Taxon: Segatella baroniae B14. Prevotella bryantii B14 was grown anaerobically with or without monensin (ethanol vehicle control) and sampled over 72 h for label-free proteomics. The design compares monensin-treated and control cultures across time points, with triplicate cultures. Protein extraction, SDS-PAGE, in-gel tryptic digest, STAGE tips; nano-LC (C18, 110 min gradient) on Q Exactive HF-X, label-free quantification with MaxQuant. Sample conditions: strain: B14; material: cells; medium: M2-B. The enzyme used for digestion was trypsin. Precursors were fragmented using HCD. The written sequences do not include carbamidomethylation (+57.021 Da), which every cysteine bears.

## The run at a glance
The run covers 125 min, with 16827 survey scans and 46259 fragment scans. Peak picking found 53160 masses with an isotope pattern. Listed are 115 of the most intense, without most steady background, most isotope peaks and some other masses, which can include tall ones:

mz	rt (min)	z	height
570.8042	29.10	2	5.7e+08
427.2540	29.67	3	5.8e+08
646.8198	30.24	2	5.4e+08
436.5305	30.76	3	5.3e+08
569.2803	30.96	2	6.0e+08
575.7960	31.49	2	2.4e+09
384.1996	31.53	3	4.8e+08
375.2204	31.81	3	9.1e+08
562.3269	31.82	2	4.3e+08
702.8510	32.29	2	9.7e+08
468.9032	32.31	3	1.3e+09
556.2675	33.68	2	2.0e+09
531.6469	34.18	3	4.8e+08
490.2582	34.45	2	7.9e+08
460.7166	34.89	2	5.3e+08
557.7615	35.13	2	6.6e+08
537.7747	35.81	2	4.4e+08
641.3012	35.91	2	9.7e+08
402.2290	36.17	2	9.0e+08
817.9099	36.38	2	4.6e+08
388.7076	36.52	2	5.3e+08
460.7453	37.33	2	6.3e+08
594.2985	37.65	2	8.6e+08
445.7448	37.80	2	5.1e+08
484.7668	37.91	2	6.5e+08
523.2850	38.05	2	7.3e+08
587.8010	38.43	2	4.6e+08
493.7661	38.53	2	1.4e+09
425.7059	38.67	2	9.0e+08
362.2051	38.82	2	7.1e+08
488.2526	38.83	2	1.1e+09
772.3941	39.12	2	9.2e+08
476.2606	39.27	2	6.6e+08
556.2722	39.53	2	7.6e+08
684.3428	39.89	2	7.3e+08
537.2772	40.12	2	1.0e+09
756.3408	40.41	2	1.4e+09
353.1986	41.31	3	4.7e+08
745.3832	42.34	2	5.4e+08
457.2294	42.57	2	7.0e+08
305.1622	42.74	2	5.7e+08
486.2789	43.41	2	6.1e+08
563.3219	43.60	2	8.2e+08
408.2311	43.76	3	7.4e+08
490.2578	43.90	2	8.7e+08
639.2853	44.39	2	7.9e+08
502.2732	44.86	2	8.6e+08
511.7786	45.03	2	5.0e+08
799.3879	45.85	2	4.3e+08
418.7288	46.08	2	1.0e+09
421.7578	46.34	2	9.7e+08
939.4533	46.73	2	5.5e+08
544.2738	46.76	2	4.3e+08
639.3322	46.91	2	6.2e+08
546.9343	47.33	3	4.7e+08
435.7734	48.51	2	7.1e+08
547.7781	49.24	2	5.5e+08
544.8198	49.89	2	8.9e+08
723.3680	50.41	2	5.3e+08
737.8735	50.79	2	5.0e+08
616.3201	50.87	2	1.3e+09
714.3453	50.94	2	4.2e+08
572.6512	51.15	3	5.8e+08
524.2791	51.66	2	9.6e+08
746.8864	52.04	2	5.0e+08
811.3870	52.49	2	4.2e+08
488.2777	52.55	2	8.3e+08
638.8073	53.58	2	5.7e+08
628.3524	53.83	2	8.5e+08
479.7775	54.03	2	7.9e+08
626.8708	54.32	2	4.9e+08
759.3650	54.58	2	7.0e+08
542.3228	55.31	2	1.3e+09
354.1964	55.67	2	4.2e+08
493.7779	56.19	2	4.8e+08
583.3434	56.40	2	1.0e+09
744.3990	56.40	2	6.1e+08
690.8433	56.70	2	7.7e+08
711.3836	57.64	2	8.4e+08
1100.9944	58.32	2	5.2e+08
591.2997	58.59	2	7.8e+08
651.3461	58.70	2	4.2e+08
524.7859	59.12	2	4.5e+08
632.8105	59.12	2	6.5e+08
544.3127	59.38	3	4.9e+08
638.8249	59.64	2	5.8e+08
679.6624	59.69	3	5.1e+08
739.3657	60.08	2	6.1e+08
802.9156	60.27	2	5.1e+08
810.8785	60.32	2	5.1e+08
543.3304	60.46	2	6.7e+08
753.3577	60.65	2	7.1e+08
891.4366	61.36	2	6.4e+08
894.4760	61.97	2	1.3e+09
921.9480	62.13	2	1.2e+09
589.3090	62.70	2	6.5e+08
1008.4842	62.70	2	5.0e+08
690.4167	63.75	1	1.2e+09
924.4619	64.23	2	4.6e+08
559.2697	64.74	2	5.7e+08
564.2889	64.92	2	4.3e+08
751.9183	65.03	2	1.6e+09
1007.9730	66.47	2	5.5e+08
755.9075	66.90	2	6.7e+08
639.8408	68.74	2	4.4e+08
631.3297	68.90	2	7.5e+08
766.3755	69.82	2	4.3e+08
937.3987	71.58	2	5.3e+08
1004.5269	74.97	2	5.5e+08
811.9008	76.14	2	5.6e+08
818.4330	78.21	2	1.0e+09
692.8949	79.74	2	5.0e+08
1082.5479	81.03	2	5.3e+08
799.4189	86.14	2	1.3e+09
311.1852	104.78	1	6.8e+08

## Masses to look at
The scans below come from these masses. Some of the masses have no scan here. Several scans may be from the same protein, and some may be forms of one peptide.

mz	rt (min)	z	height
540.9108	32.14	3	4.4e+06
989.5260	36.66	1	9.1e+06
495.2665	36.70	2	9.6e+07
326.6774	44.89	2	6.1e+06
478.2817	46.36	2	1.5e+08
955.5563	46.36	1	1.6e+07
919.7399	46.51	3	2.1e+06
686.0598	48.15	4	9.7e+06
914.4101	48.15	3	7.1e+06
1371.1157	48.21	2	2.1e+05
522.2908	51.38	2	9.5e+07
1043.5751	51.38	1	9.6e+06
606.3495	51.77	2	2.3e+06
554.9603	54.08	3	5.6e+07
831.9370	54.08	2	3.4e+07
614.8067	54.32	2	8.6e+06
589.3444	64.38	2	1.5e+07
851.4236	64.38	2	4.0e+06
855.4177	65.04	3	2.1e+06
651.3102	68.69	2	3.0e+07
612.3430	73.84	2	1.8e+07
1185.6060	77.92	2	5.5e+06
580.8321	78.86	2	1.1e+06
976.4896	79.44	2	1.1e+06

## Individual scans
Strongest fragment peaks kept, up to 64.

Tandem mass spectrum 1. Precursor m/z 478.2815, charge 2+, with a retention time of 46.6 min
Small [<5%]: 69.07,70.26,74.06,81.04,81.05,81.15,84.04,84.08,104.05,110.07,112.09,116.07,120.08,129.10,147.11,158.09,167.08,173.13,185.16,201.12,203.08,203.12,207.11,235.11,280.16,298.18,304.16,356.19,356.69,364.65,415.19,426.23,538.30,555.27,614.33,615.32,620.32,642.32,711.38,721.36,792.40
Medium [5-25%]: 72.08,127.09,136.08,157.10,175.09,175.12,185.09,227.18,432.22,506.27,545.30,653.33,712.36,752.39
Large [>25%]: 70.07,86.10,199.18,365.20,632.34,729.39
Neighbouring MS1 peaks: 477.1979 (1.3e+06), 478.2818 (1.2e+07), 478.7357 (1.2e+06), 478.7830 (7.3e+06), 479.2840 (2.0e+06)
Peaks accounted for: immonium P 70.07, immonium E-H2O 84.04, immonium L/I 86.10, immonium R-NH3 112.09, int. PS-CO 157.10, y1-NH3 158.09, int. PS-H2O 167.08, int. SI-CO 173.13, y1 175.12, int. PS 185.09, a2 199.18, int. SI 201.12, b2 227.18, int. IPS-H2O 280.16, int. IPS 298.18, y2 304.16, y6-H2O++ 356.19, y6-NH3++ 356.69, y6++ 365.20, y3-NH3 415.19, int. PSIQ 426.23, y3 432.22, y4 545.30, int. PSIQE 555.27, y5-H2O 614.33, y5 632.34, y6-H2O 711.38, y6-NH3 712.36, y6 729.39
Possible identities:
  IIPSIQER, 99%

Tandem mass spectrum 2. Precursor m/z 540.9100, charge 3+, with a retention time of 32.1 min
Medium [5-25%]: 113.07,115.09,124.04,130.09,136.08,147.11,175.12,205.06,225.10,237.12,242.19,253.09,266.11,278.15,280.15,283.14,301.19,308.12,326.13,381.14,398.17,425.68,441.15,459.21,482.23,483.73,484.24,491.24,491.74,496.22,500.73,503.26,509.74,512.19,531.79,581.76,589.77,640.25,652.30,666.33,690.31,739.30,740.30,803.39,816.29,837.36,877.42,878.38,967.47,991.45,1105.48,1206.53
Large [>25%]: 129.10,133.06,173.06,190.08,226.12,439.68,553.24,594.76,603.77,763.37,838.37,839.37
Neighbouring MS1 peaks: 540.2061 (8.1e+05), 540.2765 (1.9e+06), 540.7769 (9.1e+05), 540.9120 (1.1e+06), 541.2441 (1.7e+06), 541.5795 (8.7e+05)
Peaks accounted for: y1 133.06, y2-NH3 173.06, y2 190.08, int. PQG 283.14, b3-H2O 308.12, b3 326.13, y4-NH3 398.17, b8++ 439.68, b4 441.15, y9++ 491.24, b9++ 496.22, b5 512.19, b10++ 553.24, b11-H2O++ 594.76, b11++ 603.77, b6 640.25, b12++ 652.30, b9 991.45, b10 1105.48, b11 1206.53
Possible identities:
  GMHDAQTHLNTPQGN, 99%

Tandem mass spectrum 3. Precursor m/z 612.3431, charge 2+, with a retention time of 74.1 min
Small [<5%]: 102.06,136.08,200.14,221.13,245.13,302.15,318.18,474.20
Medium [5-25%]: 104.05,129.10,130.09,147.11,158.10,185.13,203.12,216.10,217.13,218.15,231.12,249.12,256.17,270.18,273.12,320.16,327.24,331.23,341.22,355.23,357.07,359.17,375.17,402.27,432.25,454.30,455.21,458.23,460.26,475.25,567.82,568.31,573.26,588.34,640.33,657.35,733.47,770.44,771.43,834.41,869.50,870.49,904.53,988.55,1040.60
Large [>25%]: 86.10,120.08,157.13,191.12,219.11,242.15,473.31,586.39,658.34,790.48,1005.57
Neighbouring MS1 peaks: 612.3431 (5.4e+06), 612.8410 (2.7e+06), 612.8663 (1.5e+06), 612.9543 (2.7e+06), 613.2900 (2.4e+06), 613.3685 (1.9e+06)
Peaks accounted for: immonium L/I 86.10, immonium F 120.08, y1-H2O 129.10, y1-NH3 130.09, y1 147.11, int. IA-CO 157.13, int. IA 185.13, a2 191.12, y2-H2O 200.14, int. TN 216.10, y2 218.15, b2 219.11, int. FT-CO 221.13, int. FT-H2O 231.12, int. FT 249.12, int. IAA 256.17, int. TNG 273.12, b3-H2O 302.15, int. GFI 318.18, b3 320.16, y3 331.23, y4 402.27, y5 473.31, b5-NH3 474.20, y11-H2O++ 567.82, y11-NH3++ 568.31, y6 586.39, y7 733.47, y8 790.48, y9 904.53, y10-NH3 988.55, y10 1005.57
Possible identities:
  AFTNGFIAALAK, 99%

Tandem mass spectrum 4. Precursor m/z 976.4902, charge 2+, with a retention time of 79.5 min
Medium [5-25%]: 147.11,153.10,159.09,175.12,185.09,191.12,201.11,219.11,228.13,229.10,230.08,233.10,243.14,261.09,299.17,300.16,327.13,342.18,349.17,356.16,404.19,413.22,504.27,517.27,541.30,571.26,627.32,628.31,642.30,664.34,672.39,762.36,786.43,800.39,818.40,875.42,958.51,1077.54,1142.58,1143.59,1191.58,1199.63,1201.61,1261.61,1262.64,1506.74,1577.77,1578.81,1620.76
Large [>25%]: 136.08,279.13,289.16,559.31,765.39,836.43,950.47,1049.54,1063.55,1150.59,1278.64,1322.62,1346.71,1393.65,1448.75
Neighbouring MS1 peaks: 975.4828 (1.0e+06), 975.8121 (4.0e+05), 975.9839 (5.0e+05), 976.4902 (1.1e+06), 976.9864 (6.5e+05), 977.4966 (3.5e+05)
Peaks accounted for: y1 147.11, a2 191.12, b2-H2O 201.11, b2 219.11, y4 504.27, y6 762.36, a10 1049.54, b10 1077.54, y10 1191.58, y11 1322.62, y12 1393.65, y13 1506.74
Possible identities:
  AFINLAMNTTLEEVEEK, 98%
Likely also present: EMLEGLQSLNATFLDNR, charge 2, m/z 975.98; its peaks: y1 175.12, b2 261.09, y2 289.16, y3 404.19, y4 517.27, y5 664.34, y6 765.39, y7 836.43, y8 950.47, y9 1063.55, y10 1150.59, y11 1278.64, y13 1448.75

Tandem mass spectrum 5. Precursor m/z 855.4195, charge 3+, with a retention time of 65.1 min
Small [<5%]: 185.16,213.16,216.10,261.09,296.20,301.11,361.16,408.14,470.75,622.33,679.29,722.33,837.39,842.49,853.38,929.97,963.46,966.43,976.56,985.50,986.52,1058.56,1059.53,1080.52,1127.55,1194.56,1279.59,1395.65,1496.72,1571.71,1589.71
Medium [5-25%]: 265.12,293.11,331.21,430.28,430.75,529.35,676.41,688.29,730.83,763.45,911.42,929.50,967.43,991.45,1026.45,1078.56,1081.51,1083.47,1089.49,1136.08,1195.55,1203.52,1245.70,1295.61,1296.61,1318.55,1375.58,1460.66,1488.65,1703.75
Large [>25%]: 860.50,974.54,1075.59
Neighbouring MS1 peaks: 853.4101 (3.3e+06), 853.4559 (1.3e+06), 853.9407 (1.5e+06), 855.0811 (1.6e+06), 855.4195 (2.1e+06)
Peaks accounted for: int. TN 216.10, a2 265.12, b2 293.11, int. DGQ 301.11, y3 331.21, b3 408.14, y4 430.28, y8++ 430.75, y5 529.35, y6 676.41, b12-H2O++ 679.29, b12++ 688.29, y7 763.45, y8-H2O 842.49, y8 860.50, a8 963.46, y9 974.54, b8 991.45, y10-NH3 1058.56, y10 1075.59, y20++ 1078.56, y21-NH3++ 1127.55, y21++ 1136.08, b10 1203.52, y12 1245.70, b11 1318.55, b12 1375.58, a13 1460.66, b13 1488.65, b14-H2O 1571.71, b14 1589.71, b15 1703.75
Possible identities:
  YEDGQLREPDDGITNPSFVVGVR via the M+1 peak, 99%

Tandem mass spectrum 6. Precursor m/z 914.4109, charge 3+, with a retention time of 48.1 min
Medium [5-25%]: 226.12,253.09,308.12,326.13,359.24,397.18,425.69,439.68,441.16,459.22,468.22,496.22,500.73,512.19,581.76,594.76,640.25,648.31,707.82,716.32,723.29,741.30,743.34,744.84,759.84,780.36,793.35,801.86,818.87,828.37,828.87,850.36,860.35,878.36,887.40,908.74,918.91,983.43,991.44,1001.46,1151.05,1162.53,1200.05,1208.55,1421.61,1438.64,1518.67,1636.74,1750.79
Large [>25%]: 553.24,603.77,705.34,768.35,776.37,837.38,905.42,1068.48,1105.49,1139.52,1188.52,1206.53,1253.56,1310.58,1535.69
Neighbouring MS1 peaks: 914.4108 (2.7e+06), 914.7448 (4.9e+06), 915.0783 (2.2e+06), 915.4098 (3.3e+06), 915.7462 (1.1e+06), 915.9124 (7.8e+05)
Relative to scan 2, the neutral mass is about 1120.50 Da heavier. Shared peaks include scan 2's b6, b8++, b9, b9++, b10, b10++, b11 and b11++. Moved by the same mass: that scan's y1 to 1253.56 (y11 here), y2 to 1310.58 (y12 here).
Peaks accounted for: int. PQ 226.12, int. HD 253.09, b3-H2O 308.12, b3 326.13, y3 359.24, int. PQGN 397.18, b8++ 439.68, b4 441.16, int. PQGNA 468.22, b9++ 496.22, b5 512.19, b10++ 553.24, b11-H2O++ 594.76, b11++ 603.77, b6 640.25, y5 648.31, y6 705.34, b13++ 716.32, b7-H2O 723.29, b7 741.30, b14++ 744.84, y14-NH3++ 759.84, y14++ 768.35, y7 776.37, b15-NH3++ 793.35, b15++ 801.86, y15++ 818.87, b16-H2O++ 828.37, b16-NH3++ 828.87, b16++ 837.38, a8 850.36, b8-H2O 860.35, b8 878.36, y8-H2O 887.40, y8 905.42, parent-NH3+++ 908.74, b17++ 918.91, b18++ 983.43, b9 991.44, y9 1068.48, b10 1105.49, y10 1139.52, y21++ 1151.05, b11-H2O 1188.52, y22-NH3++ 1200.05, b11 1206.53, y22++ 1208.55, y11 1253.56, y12 1310.58, y13-NH3 1421.61, y13 1438.64, y14-NH3 1518.67, y14 1535.69, y15 1636.74, y16 1750.79
Possible identities:
  GMHDAQTHLNTPQGNAYEAGCEIAR, 99%

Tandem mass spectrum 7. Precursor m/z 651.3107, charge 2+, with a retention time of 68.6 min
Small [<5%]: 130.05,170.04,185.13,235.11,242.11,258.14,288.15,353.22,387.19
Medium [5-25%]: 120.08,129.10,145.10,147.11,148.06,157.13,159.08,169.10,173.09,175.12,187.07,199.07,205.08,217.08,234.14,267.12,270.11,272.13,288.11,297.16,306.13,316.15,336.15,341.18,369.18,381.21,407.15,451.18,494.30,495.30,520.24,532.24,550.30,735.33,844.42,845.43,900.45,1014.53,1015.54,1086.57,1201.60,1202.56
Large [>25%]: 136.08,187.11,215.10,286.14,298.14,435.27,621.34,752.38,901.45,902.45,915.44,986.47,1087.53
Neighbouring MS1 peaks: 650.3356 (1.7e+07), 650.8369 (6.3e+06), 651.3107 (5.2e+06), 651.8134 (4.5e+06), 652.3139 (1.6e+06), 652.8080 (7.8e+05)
Peaks accounted for: immonium F 120.08, immonium Y 136.08, int. TA-CO 145.10, int. AD-CO 159.08, int. TA 173.09, y1 175.12, int. AD 187.07, a2 187.11, int. DT-H2O 199.07, b2 215.10, int. DT 217.08, int. AY 235.11, a3 288.15, b3-H2O 298.14, b3 316.15, int. TAY 336.15, b4-H2O 369.18, b4 387.19, y3 435.27, int. DTAY 451.18, b5-H2O 532.24, y4 550.30, y5 621.34, y6 752.38, y7 915.44, y8 986.47, y9 1087.53, y10 1202.56
Possible identities:
  VDTAYMADFIR, 99%

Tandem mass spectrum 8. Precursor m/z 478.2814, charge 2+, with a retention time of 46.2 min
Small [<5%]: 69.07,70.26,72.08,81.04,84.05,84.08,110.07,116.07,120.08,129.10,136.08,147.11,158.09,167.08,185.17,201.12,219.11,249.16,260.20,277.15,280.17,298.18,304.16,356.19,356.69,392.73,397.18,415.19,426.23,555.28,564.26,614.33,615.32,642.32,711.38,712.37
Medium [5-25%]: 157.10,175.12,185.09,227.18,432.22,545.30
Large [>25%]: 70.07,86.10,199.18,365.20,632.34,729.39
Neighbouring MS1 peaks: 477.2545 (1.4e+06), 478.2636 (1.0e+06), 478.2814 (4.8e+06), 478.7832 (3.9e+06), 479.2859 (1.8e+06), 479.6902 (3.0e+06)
Same precursor as scan 1 and at about the same time. Recurring here: scan 1's b2, y1, y2, y3, y4, y5, y6 and y6++.
Peaks accounted for: immonium P 70.07, immonium E-H2O 84.05, immonium L/I 86.10, int. PS-CO 157.10, y1-NH3 158.09, int. PS-H2O 167.08, y1 175.12, int. PS 185.09, a2 199.18, int. SI 201.12, b2 227.18, int. IPS-H2O 280.17, int. IPS 298.18, y2 304.16, y6-H2O++ 356.19, y6++ 365.20, y3-NH3 415.19, int. PSIQ 426.23, y3 432.22, y4 545.30, int. PSIQE 555.28, y5-H2O 614.33, y5 632.34, y6-H2O 711.38, y6-NH3 712.37, y6 729.39
Possible identities:
  IIPSIQER, 99%

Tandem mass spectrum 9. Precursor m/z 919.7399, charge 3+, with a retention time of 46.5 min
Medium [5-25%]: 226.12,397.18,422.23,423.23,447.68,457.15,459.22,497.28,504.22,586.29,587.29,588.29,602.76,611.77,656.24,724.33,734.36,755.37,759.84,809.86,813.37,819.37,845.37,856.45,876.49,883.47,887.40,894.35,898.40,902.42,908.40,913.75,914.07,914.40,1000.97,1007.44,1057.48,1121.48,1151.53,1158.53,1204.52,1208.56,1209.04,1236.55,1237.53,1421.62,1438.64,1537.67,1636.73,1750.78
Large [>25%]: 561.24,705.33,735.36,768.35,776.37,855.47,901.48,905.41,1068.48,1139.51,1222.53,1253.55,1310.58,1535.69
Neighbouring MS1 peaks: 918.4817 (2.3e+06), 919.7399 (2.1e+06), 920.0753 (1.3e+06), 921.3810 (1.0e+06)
Against scan 6, the neutral mass is about 15.99 Da heavier. The peaks in common include scan 6's y11, y12, y13, y14, y14++, y15, y16 and y22++. Shifted by that mass, divided by the ion's charge: that scan's b4 to 457.15, b6 to 656.24, b8 to 894.35, b8++ to 447.68, b9 to 1007.44.
Peaks accounted for: int. PQ 226.12, int. PQGN 397.18, b8++ 447.68, b4 457.15, b9++ 504.22, b10++ 561.24, b11-H2O++ 602.76, b11++ 611.77, b6 656.24, y6 705.33, b13++ 724.33, y14-NH3++ 759.84, y14++ 768.35, y7 776.37, b15++ 809.86, b16++ 845.37, y8-H2O 887.40, b8 894.35, parent-CH4SO+++ 898.40, y8 905.41, parent-NH3+++ 914.07, y18++ 1000.97, b9 1007.44, b10-CH4SO 1057.48, y9 1068.48, b10 1121.48, y10 1139.51, b11-CH4SO 1158.53, b11-H2O 1204.52, y22++ 1208.56, b11 1222.53, y11 1253.55, y12 1310.58, y13-NH3 1421.62, y13 1438.64, y14 1535.69, y15 1636.73, y16 1750.78
Possible identities:
  GM(+15.99)HDAQTHLNTPQGNAYEAGCEIAR, 99%

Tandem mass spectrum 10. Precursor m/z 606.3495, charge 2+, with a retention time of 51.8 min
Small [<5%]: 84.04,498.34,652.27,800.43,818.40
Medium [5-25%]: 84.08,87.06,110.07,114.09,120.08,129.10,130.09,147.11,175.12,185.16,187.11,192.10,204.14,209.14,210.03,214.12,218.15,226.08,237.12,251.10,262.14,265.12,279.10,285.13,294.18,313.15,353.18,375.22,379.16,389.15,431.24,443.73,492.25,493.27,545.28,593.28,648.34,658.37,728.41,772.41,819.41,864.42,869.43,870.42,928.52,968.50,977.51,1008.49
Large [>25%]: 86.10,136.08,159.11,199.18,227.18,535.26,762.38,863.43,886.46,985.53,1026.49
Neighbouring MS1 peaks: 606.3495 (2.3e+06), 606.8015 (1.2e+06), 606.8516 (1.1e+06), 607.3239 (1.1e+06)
Peaks accounted for: immonium K-NH3 84.08, immonium L/I 86.10, immonium N 87.06, immonium H 110.07, immonium F 120.08, y1-H2O 129.10, y1-NH3 130.09, y1 147.11, a2 199.18, b2 227.18, y2 294.18, y3 431.24, y7++ 443.73, y8++ 493.27, y4 545.28, y5 658.37, y6 772.41, y7-NH3 869.43, y7 886.46, y8-NH3 968.50, y8 985.53
Possible identities:
  LLVNNINHFK, 99%

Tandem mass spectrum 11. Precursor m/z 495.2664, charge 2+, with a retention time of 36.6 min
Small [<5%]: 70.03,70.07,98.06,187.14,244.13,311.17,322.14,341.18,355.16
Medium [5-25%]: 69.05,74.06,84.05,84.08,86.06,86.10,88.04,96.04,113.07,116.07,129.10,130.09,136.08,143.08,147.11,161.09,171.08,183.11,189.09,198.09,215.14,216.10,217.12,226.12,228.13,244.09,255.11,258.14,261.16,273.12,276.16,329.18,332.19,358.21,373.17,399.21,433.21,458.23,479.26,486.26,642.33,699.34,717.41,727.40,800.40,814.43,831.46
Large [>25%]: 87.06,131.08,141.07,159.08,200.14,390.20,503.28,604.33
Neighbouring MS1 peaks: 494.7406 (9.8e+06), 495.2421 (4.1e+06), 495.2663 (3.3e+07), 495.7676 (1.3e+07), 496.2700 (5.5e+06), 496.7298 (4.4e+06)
Peaks accounted for: immonium T 74.06, immonium E-H2O 84.05, immonium K-NH3 84.08, immonium L/I 86.10, immonium N 87.06, y1-H2O 129.10, y1-NH3 130.09, a2 131.08, b2-H2O 141.07, y1 147.11, b2 159.08, int. IT-CO 187.14, int. TN-H2O 198.09, int. NI-CO 200.14, int. IT 215.14, int. TN 216.10, int. NI 228.13, int. NE 244.09, b3-H2O 255.11, y2-H2O 258.14, b3 273.12, y2 276.16, int. TNI-H2O 311.17, int. TNI 329.18, y3-NH3 373.17, y3 390.20, int. TLNE 458.23, parent-H2O++ 486.26, y4 503.28, y5 604.33, y6 717.41, y7-NH3 814.43, y7 831.46
Possible identities:
  GTNITLNEK, 99%
Likely also present: STTGYFANK, charge 2, m/z 494.74; its peaks: b2 189.09, y2 261.16, y3 332.19, y4 479.26, y5 642.33, y6 699.34, y7 800.40

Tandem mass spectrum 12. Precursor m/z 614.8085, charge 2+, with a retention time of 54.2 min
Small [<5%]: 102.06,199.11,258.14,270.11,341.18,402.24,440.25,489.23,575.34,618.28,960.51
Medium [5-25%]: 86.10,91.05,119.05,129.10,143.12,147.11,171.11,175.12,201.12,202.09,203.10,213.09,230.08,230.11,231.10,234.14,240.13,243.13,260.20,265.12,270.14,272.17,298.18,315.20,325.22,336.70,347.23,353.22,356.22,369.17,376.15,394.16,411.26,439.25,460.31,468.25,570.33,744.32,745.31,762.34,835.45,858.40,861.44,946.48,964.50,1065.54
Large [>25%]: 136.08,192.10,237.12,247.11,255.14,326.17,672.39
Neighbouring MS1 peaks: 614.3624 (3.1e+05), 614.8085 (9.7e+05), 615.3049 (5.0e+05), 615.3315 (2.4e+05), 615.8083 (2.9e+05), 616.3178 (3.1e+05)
Peaks accounted for: immonium L/I 86.10, immonium E 102.06, y1-H2O 129.10, immonium Y 136.08, y1 147.11, int. IS 201.12, int. TE-CO 203.10, int. PD 213.09, int. TE 231.10, y2 234.14, a2 237.12, b2-H2O 247.11, b2 265.12, int. PDI 326.17, y6++ 336.70, y3 347.23, b3-H2O 376.15, b3 394.16, int. PDII 439.25, y4 460.31, y5 575.34, y6 672.39, y7 835.45, y8-H2O 946.48, y8 964.50, y9 1065.54
Possible identities:
  YTEYPDIISK, 99%

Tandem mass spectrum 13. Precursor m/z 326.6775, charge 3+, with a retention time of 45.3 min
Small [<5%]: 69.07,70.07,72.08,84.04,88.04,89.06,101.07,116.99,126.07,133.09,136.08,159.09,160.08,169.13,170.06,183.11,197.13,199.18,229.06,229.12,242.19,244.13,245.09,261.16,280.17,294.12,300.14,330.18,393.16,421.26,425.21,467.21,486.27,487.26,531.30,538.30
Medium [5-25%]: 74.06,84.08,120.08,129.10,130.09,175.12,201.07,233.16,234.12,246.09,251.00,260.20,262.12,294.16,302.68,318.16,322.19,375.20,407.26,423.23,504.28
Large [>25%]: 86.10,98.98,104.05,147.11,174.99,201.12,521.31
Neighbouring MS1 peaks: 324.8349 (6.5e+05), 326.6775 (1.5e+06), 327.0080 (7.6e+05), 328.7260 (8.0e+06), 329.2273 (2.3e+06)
Peaks accounted for: none
Possible identities: not identified

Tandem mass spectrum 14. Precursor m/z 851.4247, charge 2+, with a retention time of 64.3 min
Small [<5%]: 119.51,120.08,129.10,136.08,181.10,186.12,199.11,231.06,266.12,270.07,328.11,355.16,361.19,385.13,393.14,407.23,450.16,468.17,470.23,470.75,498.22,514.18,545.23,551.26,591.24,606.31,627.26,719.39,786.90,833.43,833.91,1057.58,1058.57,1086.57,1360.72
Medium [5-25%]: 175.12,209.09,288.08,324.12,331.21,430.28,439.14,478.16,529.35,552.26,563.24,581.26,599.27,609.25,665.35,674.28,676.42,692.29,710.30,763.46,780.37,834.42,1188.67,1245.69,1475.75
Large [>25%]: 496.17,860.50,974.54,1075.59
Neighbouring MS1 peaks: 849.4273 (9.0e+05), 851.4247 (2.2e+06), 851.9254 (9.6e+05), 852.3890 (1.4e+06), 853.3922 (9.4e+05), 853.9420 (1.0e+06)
Peaks accounted for: immonium F 120.08, y1 175.12, a2 199.11, b2-H2O 209.09, int. DD 231.06, int. DDG 288.08, b3-H2O 324.12, int. PDD 328.11, y3 331.21, int. PDDG 385.13, y4 430.28, b4-H2O 439.14, b5-H2O 496.17, int. PDDGI 498.22, b5 514.18, y5 529.35, a6 599.27, b6-H2O 609.25, b6 627.26, y6 676.42, b7-H2O 710.30, y15++ 786.90, y8 860.50, y9 974.54, y10-H2O 1057.58, y10-NH3 1058.57, y10 1075.59, y11 1188.67, y12 1245.69, y13 1360.72, y14 1475.75
Possible identities:
  EPDDGITNPSFVVGVR, 99%

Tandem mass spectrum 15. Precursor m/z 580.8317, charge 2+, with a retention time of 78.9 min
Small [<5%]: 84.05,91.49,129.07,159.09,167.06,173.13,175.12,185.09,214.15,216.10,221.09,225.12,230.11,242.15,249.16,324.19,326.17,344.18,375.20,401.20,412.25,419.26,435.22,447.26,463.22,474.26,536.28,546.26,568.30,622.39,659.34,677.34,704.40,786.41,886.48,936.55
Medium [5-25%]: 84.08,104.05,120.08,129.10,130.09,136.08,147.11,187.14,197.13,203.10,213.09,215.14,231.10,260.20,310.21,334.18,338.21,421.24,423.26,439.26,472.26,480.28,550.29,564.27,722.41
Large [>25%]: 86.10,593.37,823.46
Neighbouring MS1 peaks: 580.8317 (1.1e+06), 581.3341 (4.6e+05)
Peaks accounted for: a1 84.05, immonium K-NH3 84.08, immonium L/I 86.10, y1-H2O 129.10, y1-NH3 130.09, immonium Y 136.08, y1 147.11, int. IT-CO 187.14, a2 197.13, int. TE-CO 203.10, int. TE-H2O 213.09, int. IT 215.14, int. GY 221.09, b2 225.12, int. TE 231.10, y2 260.20, a3 310.21, int. LGY 334.18, b3 338.21, int. TELG 401.20, b4-H2O 421.24, y3 423.26, b4 439.26, int. LGYI 447.26, int. ELGY 463.22, y4 480.28, b5-H2O 550.29, b5 568.30, y5 593.37, y6-H2O 704.40, y6 722.41, y7 823.46, y8 936.55
Possible identities:
  (-17.03)-QIITELGYIK, 99%

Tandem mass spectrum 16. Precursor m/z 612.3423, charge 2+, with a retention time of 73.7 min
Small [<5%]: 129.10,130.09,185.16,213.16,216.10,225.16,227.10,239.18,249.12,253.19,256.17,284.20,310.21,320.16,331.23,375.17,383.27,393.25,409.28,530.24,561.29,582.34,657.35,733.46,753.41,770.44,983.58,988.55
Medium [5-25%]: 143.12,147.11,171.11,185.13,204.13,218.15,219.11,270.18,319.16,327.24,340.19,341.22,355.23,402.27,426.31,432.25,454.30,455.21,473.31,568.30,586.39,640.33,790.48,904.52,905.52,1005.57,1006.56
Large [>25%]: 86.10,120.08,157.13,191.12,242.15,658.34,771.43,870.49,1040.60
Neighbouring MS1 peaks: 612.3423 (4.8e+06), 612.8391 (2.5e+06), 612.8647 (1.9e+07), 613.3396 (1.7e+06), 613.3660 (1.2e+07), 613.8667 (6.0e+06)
The same precursor as scan 3 and at about the same time. Recurring here: scan 3's y3, y4, y5, y6, y7, y8, y9 and y10.
Peaks accounted for: immonium L/I 86.10, immonium F 120.08, y1-H2O 129.10, y1-NH3 130.09, y1 147.11, a2 191.12, y2 218.15, b2 219.11, int. IAA 256.17, b3 320.16, y3 331.23, y4 402.27, y5 473.31, y6 586.39, y7 733.46, y8 790.48, y9 904.52, y10-NH3 988.55, y10 1005.57
Possible identities:
  AFTNGFIAALAK, 99%

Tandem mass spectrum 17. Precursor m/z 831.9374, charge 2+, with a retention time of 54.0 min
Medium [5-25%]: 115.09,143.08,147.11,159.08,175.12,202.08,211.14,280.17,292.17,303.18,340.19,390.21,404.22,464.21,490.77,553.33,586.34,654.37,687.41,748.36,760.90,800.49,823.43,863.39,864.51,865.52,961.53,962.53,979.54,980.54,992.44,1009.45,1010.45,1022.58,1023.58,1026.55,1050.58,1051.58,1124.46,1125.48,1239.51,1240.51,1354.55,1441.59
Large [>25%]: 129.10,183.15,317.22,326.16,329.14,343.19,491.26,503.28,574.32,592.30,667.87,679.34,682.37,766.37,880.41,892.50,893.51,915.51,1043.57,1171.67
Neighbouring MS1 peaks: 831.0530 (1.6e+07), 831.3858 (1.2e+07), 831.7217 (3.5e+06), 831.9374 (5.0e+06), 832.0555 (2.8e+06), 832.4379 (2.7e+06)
Peaks accounted for: a2 115.09, y1-H2O 129.10, b2 143.08, y1 147.11, y3 317.22, b4 329.14, y5 503.28, y6 574.32, y11++ 586.34, y12++ 667.87, y7 687.41, b7 748.36, y14++ 760.90, y8 800.49, parent-NH3++ 823.43, b8 863.39, y9 915.51, y10-NH3 1026.55, y10 1043.57, y11 1171.67
Possible identities:
  AAADYKQDILAGEGIK, 99%
Likely also present: WRPIEPLSASNDDENSSTSTQR, charge 3, m/z 830.72; its peaks: y1 175.12, y2 303.18, b2 343.19, y3 404.22, y4 491.26, b4 553.33, y5 592.30, y6 679.34, b5 682.37, y7 766.37, y8 880.41, b7 892.50, b8 979.54, y9 1009.45, b9 1050.58, y11 1239.51

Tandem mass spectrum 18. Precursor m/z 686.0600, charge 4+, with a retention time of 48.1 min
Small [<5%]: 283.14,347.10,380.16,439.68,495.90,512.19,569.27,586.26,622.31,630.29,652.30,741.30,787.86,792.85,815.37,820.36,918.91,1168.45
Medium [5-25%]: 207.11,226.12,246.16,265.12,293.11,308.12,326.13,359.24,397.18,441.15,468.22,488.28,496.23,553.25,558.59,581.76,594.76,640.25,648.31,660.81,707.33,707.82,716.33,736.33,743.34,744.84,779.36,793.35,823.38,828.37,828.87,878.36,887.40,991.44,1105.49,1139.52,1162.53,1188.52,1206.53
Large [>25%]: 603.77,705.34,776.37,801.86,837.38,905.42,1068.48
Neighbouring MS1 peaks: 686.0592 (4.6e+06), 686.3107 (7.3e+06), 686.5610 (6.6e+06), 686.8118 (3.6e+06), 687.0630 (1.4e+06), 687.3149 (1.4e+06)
Same neutral mass as scan 6, in a different charge state and at about the same time. Recurring here: scan 6's b17++, y3, y5, y6, y7, y8, y9 and y10.
Peaks accounted for: int. PQ 226.12, y2 246.16, int. YE-CO 265.12, int. PQG 283.14, int. YE 293.11, b3-H2O 308.12, b3 326.13, int. GCE 347.10, y3 359.24, int. PQGN 397.18, b8++ 439.68, b4 441.15, int. PQGNA 468.22, y4 488.28, b9++ 496.23, b5 512.19, b10++ 553.25, b16+++ 558.59, b11-H2O++ 594.76, b11++ 603.77, b6 640.25, y5 648.31, b12++ 652.30, y6 705.34, b13++ 716.33, b14-NH3++ 736.33, b7 741.30, b14++ 744.84, y7 776.37, b15-H2O++ 792.85, b15-NH3++ 793.35, b15++ 801.86, b16-H2O++ 828.37, b16-NH3++ 828.87, b16++ 837.38, b8 878.36, y8-H2O 887.40, y8 905.42, b17++ 918.91, b9 991.44, y9 1068.48, b10 1105.49, y10 1139.52, b11-H2O 1188.52, b11 1206.53
Possible identities:
  GMHDAQTHLNTPQGNAYEAGCEIAR, 99%

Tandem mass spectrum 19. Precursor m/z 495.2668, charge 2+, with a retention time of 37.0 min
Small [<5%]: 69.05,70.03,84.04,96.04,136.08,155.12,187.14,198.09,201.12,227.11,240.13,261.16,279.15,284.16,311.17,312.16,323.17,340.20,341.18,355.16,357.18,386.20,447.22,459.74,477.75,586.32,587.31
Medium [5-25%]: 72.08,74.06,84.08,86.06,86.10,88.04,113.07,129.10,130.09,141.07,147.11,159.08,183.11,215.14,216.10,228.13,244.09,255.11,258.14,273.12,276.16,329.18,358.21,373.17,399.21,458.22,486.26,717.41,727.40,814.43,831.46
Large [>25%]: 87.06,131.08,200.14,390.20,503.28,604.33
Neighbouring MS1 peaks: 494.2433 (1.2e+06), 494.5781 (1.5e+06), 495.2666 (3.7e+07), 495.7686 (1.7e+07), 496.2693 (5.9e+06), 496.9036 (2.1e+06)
Same precursor as scan 11 and at about the same time. Recurring here: that scan's b3, y1, y2, y3, y4, y5, y6 and y7.
Peaks accounted for: immonium T 74.06, immonium E-H2O 84.04, immonium K-NH3 84.08, immonium L/I 86.10, immonium N 87.06, y1-H2O 129.10, y1-NH3 130.09, a2 131.08, b2-H2O 141.07, y1 147.11, b2 159.08, int. IT-CO 187.14, int. TN-H2O 198.09, int. NI-CO 200.14, int. IT 215.14, int. TN 216.10, int. NI 228.13, int. NE 244.09, b3-H2O 255.11, y2-H2O 258.14, b3 273.12, y2 276.16, int. TNI-H2O 311.17, int. TNI 329.18, int. LNE 357.18, a4 358.21, y3-NH3 373.17, b4 386.20, y3 390.20, int. TLNE 458.22, parent-H2O++ 486.26, y4 503.28, y5-H2O 586.32, y5-NH3 587.31, y5 604.33, y6 717.41, y7-NH3 814.43, y7 831.46
Possible identities:
  GTNITLNEK, 99%

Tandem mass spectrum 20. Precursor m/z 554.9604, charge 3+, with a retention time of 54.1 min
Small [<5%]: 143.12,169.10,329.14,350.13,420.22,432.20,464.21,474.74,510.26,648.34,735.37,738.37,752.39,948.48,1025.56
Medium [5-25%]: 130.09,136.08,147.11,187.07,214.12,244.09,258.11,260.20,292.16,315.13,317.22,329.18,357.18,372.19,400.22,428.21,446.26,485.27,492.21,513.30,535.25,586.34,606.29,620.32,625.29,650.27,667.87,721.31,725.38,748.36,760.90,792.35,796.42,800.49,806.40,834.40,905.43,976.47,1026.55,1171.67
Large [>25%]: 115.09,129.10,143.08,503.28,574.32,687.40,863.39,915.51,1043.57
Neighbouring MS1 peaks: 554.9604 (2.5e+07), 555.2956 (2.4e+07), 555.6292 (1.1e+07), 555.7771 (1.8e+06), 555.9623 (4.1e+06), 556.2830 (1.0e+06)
Same neutral mass as scan 17, in a different charge state and at about the same time. The peaks in common include that scan's y7, y8, y9, y10, y11, y11++, y12++ and y14++.
Peaks accounted for: a2 115.09, y1-H2O 129.10, y1-NH3 130.09, immonium Y 136.08, b2 143.08, y1 147.11, int. AD 187.07, b3 214.12, int. QD 244.09, int. AAD 258.11, y2 260.20, int. YK 292.16, int. AGEG 315.13, y3 317.22, b4 329.14, int. ADY 350.13, int. QDI 357.18, int. KQD 372.19, int. YKQ 420.22, b8++ 432.20, y4 446.26, a5 464.21, y5-H2O 485.27, b5 492.21, y5 503.28, int. DYKQ 535.25, y6 574.32, y11++ 586.34, y12++ 667.87, y7 687.40, y13++ 725.38, b7 748.36, y14-NH3++ 752.39, y14++ 760.90, y15++ 796.42, y8 800.49, b8 863.39, y9 915.51, a9 948.48, b9 976.47, y10-H2O 1025.56, y10-NH3 1026.55, y10 1043.57, y11 1171.67
Possible identities:
  AAADYKQDILAGEGIK, 99%

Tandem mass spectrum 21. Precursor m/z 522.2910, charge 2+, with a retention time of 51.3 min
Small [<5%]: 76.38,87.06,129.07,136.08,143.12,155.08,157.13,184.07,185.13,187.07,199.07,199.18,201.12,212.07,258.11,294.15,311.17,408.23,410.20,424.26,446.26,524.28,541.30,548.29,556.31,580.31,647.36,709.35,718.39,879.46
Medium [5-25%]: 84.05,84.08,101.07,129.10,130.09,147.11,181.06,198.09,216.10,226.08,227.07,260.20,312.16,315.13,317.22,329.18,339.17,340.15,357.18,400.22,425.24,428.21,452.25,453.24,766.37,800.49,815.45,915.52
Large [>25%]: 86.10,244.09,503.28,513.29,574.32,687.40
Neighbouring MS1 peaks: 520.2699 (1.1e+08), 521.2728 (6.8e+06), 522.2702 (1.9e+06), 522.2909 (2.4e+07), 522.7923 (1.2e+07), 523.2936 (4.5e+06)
Compared with scan 20, this peptide measures about 619.29 Da lighter. Recurring here: scan 20's y2, y3, y4, y5, y6, y7, y8 and y9. Moved by the same mass: scan 20's b8 to 244.09 (b2 here), b9 to 357.18 (b3 here).
Peaks accounted for: immonium E-H2O 84.05, immonium K-NH3 84.08, immonium L/I 86.10, a1 101.07, int. AG 129.07, y1-H2O 129.10, y1-NH3 130.09, y1 147.11, int. LA-CO 157.13, int. LA 185.13, int. GE 187.07, a2 216.10, b2-H2O 226.08, b2-NH3 227.07, b2 244.09, int. AGE 258.11, y2 260.20, int. AGEG 315.13, y3 317.22, a3 329.18, b3-H2O 339.17, b3-NH3 340.15, b3 357.18, y4 446.26, b4-H2O 452.25, b4-NH3 453.24, y5 503.28, parent-H2O++ 513.29, b5 541.30, y6-H2O 556.31, y6 574.32, b6-H2O 580.31, y7 687.40, b7-H2O 709.35, b8-H2O 766.37, y8 800.49, b9-H2O 879.46, y9 915.52
Possible identities:
  QDILAGEGIK, 99%
Likely also present: NNPAVELMR, charge 2, m/z 522.27; its peaks: y4 548.29, y5 647.36, y6 718.39, y7 815.45

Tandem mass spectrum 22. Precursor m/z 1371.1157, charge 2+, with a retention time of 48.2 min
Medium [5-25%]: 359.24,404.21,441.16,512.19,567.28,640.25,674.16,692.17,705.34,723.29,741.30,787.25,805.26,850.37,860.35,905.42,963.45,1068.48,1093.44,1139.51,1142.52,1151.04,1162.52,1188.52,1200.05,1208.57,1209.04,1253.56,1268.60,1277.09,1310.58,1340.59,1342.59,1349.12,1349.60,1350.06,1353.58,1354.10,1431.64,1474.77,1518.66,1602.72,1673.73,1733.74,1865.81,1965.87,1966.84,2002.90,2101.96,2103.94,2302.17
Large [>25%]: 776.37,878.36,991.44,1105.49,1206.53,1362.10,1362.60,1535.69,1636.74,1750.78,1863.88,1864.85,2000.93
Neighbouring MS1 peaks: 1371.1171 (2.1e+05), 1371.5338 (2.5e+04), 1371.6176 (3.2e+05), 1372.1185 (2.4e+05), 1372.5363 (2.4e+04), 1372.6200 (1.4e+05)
The same neutral mass as scan 18, in a different charge state and at about the same time. Shared peaks include scan 18's b10, b11, y3, y6, y7, y8, y9 and y10.
Peaks accounted for: y3 359.24, b4 441.16, b5 512.19, b6 640.25, y6 705.34, b7-H2O 723.29, b7 741.30, y7 776.37, a8 850.37, b8-H2O 860.35, b8 878.36, y8 905.42, a9 963.45, b9 991.44, y9 1068.48, b10 1105.49, y10 1139.51, y21-NH3++ 1142.52, y21++ 1151.04, b11-H2O 1188.52, y22-NH3++ 1200.05, b11 1206.53, y11 1253.56, y23++ 1277.09, y12 1310.58, y24++ 1342.59, parent-H2O++ 1362.10, parent-NH3++ 1362.60, b13 1431.64, y14-NH3 1518.66, y14 1535.69, b15 1602.72, y15 1636.74, b16 1673.73, y16-NH3 1733.74, y16 1750.78, y17 1863.88, b18 1965.87, y18 2000.93, y19 2101.96
Possible identities:
  GMHDAQTHLNTPQGNAYEAGCEIAR, 99%

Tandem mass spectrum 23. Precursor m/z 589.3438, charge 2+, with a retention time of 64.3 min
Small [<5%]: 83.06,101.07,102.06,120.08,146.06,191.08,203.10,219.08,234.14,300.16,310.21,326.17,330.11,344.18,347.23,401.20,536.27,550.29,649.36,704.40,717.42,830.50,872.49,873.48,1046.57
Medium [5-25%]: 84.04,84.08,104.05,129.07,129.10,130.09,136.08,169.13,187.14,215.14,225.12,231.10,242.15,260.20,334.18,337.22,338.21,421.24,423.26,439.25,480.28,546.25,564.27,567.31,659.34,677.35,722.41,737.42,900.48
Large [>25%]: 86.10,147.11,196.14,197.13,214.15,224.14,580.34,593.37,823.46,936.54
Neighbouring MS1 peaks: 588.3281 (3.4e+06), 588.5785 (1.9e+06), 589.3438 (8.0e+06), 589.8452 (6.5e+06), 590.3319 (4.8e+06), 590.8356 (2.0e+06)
Against scan 15, the neutral mass is about 17.02 Da heavier. Shared peaks include that scan's y1, y2, y3, y4, y5, y6, y7 and y8. Moved by the same mass: scan 15's b2 to 242.15.
Peaks accounted for: immonium E-H2O 84.04, immonium K-NH3 84.08, immonium L/I 86.10, a1 101.07, immonium E 102.06, y1-H2O 129.10, y1-NH3 130.09, immonium Y 136.08, y1 147.11, int. IT-CO 187.14, int. IT-H2O 197.13, int. TE-CO 203.10, a2 214.15, int. IT 215.14, b2-H2O 224.14, b2-NH3 225.12, int. TE 231.10, b2 242.15, y2 260.20, int. ELG 300.16, int. ITE-H2O 326.17, int. LGY 334.18, b3-H2O 337.22, b3-NH3 338.21, int. ITE 344.18, int. TELG 401.20, y3 423.26, b4-NH3 439.25, y4 480.28, b5-H2O 567.31, parent-H2O++ 580.34, y5 593.37, y6-H2O 704.40, y6 722.41, b7-H2O 737.42, y7 823.46, b8-H2O 900.48, y8 936.54
Possible identities:
  QIITELGYIK, 99%
Likely also present: MSELQEIISK, charge 2, m/z 589.31; its peaks: b2 219.08, y2 234.14, y3 347.23, y6 717.42, y7 830.50, y9 1046.57

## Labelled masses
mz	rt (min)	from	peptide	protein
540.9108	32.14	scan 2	GMHDAQTHLNTPQGN	Peptidyl-prolyl cis-trans isomerase (D8DZT5)
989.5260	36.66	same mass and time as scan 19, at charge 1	GTNITLNEK	Peptidyl-prolyl cis-trans isomerase (D8DZT5)
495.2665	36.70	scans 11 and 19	GTNITLNEK	Peptidyl-prolyl cis-trans isomerase (D8DZT5)
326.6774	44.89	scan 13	not assigned	-
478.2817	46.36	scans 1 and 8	IIPSIQER	Peptidyl-prolyl cis-trans isomerase (D8DZT5)
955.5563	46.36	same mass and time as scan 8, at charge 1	IIPSIQER	Peptidyl-prolyl cis-trans isomerase (D8DZT5)
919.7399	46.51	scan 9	GM(+15.99)HDAQTHLNTPQGNAYEAGCEIAR	Peptidyl-prolyl cis-trans isomerase (D8DZT5)
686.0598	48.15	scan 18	GMHDAQTHLNTPQGNAYEAGCEIAR	Peptidyl-prolyl cis-trans isomerase (D8DZT5)
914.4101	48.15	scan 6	GMHDAQTHLNTPQGNAYEAGCEIAR	Peptidyl-prolyl cis-trans isomerase (D8DZT5)
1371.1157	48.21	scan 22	GMHDAQTHLNTPQGNAYEAGCEIAR	Peptidyl-prolyl cis-trans isomerase (D8DZT5)
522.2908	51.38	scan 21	QDILAGEGIK	Peptidyl-prolyl cis-trans isomerase (D8DZT5)
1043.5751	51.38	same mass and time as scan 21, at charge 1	QDILAGEGIK	Peptidyl-prolyl cis-trans isomerase (D8DZT5)
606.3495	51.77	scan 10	LLVNNINHFK	Uncharacterized protein (D8E0Q1)
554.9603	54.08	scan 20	AAADYKQDILAGEGIK	Peptidyl-prolyl cis-trans isomerase (D8DZT5)
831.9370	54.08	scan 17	AAADYKQDILAGEGIK	Peptidyl-prolyl cis-trans isomerase (D8DZT5)
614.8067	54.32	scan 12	YTEYPDIISK	Uncharacterized protein (D8E0Q1)
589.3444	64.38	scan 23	QIITELGYIK	Uncharacterized protein (D8E0Q1)
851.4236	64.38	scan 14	EPDDGITNPSFVVGVR	Uncharacterized protein (D8E0Q1)
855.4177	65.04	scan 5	YEDGQLREPDDGITNPSFVVGVR via the M+1 peak	Uncharacterized protein (D8E0Q1)
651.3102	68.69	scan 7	VDTAYMADFIR	Peptidyl-prolyl cis-trans isomerase (D8DZT5)
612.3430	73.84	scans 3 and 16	AFTNGFIAALAK	Peptidyl-prolyl cis-trans isomerase (D8DZT5)
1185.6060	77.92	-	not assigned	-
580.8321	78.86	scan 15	(-17.03)-QIITELGYIK	Uncharacterized protein (D8E0Q1)
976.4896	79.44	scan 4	AFINLAMNTTLEEVEEK	Uncharacterized protein (D8E0Q1)

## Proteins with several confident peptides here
- Scans 1, 2, 3, 6, 7, 8, 9, 11, 16, 17, 18, 19, 20, 21 and 22: 8 peptides of Peptidyl-prolyl cis-trans isomerase (PBR_0550, D8DZT5, Segatella baroniae). These scans cover residues 68-103, 109-116, 120-140 and 150-165 of its 318 residues.
- Scans 4, 5, 10, 12, 14, 15 and 23: 6 peptides of Uncharacterized protein (PBR_0101, D8E0Q1, Segatella baroniae). These scans cover residues 124-156, 255-281 and 287-296 of its 296 residues.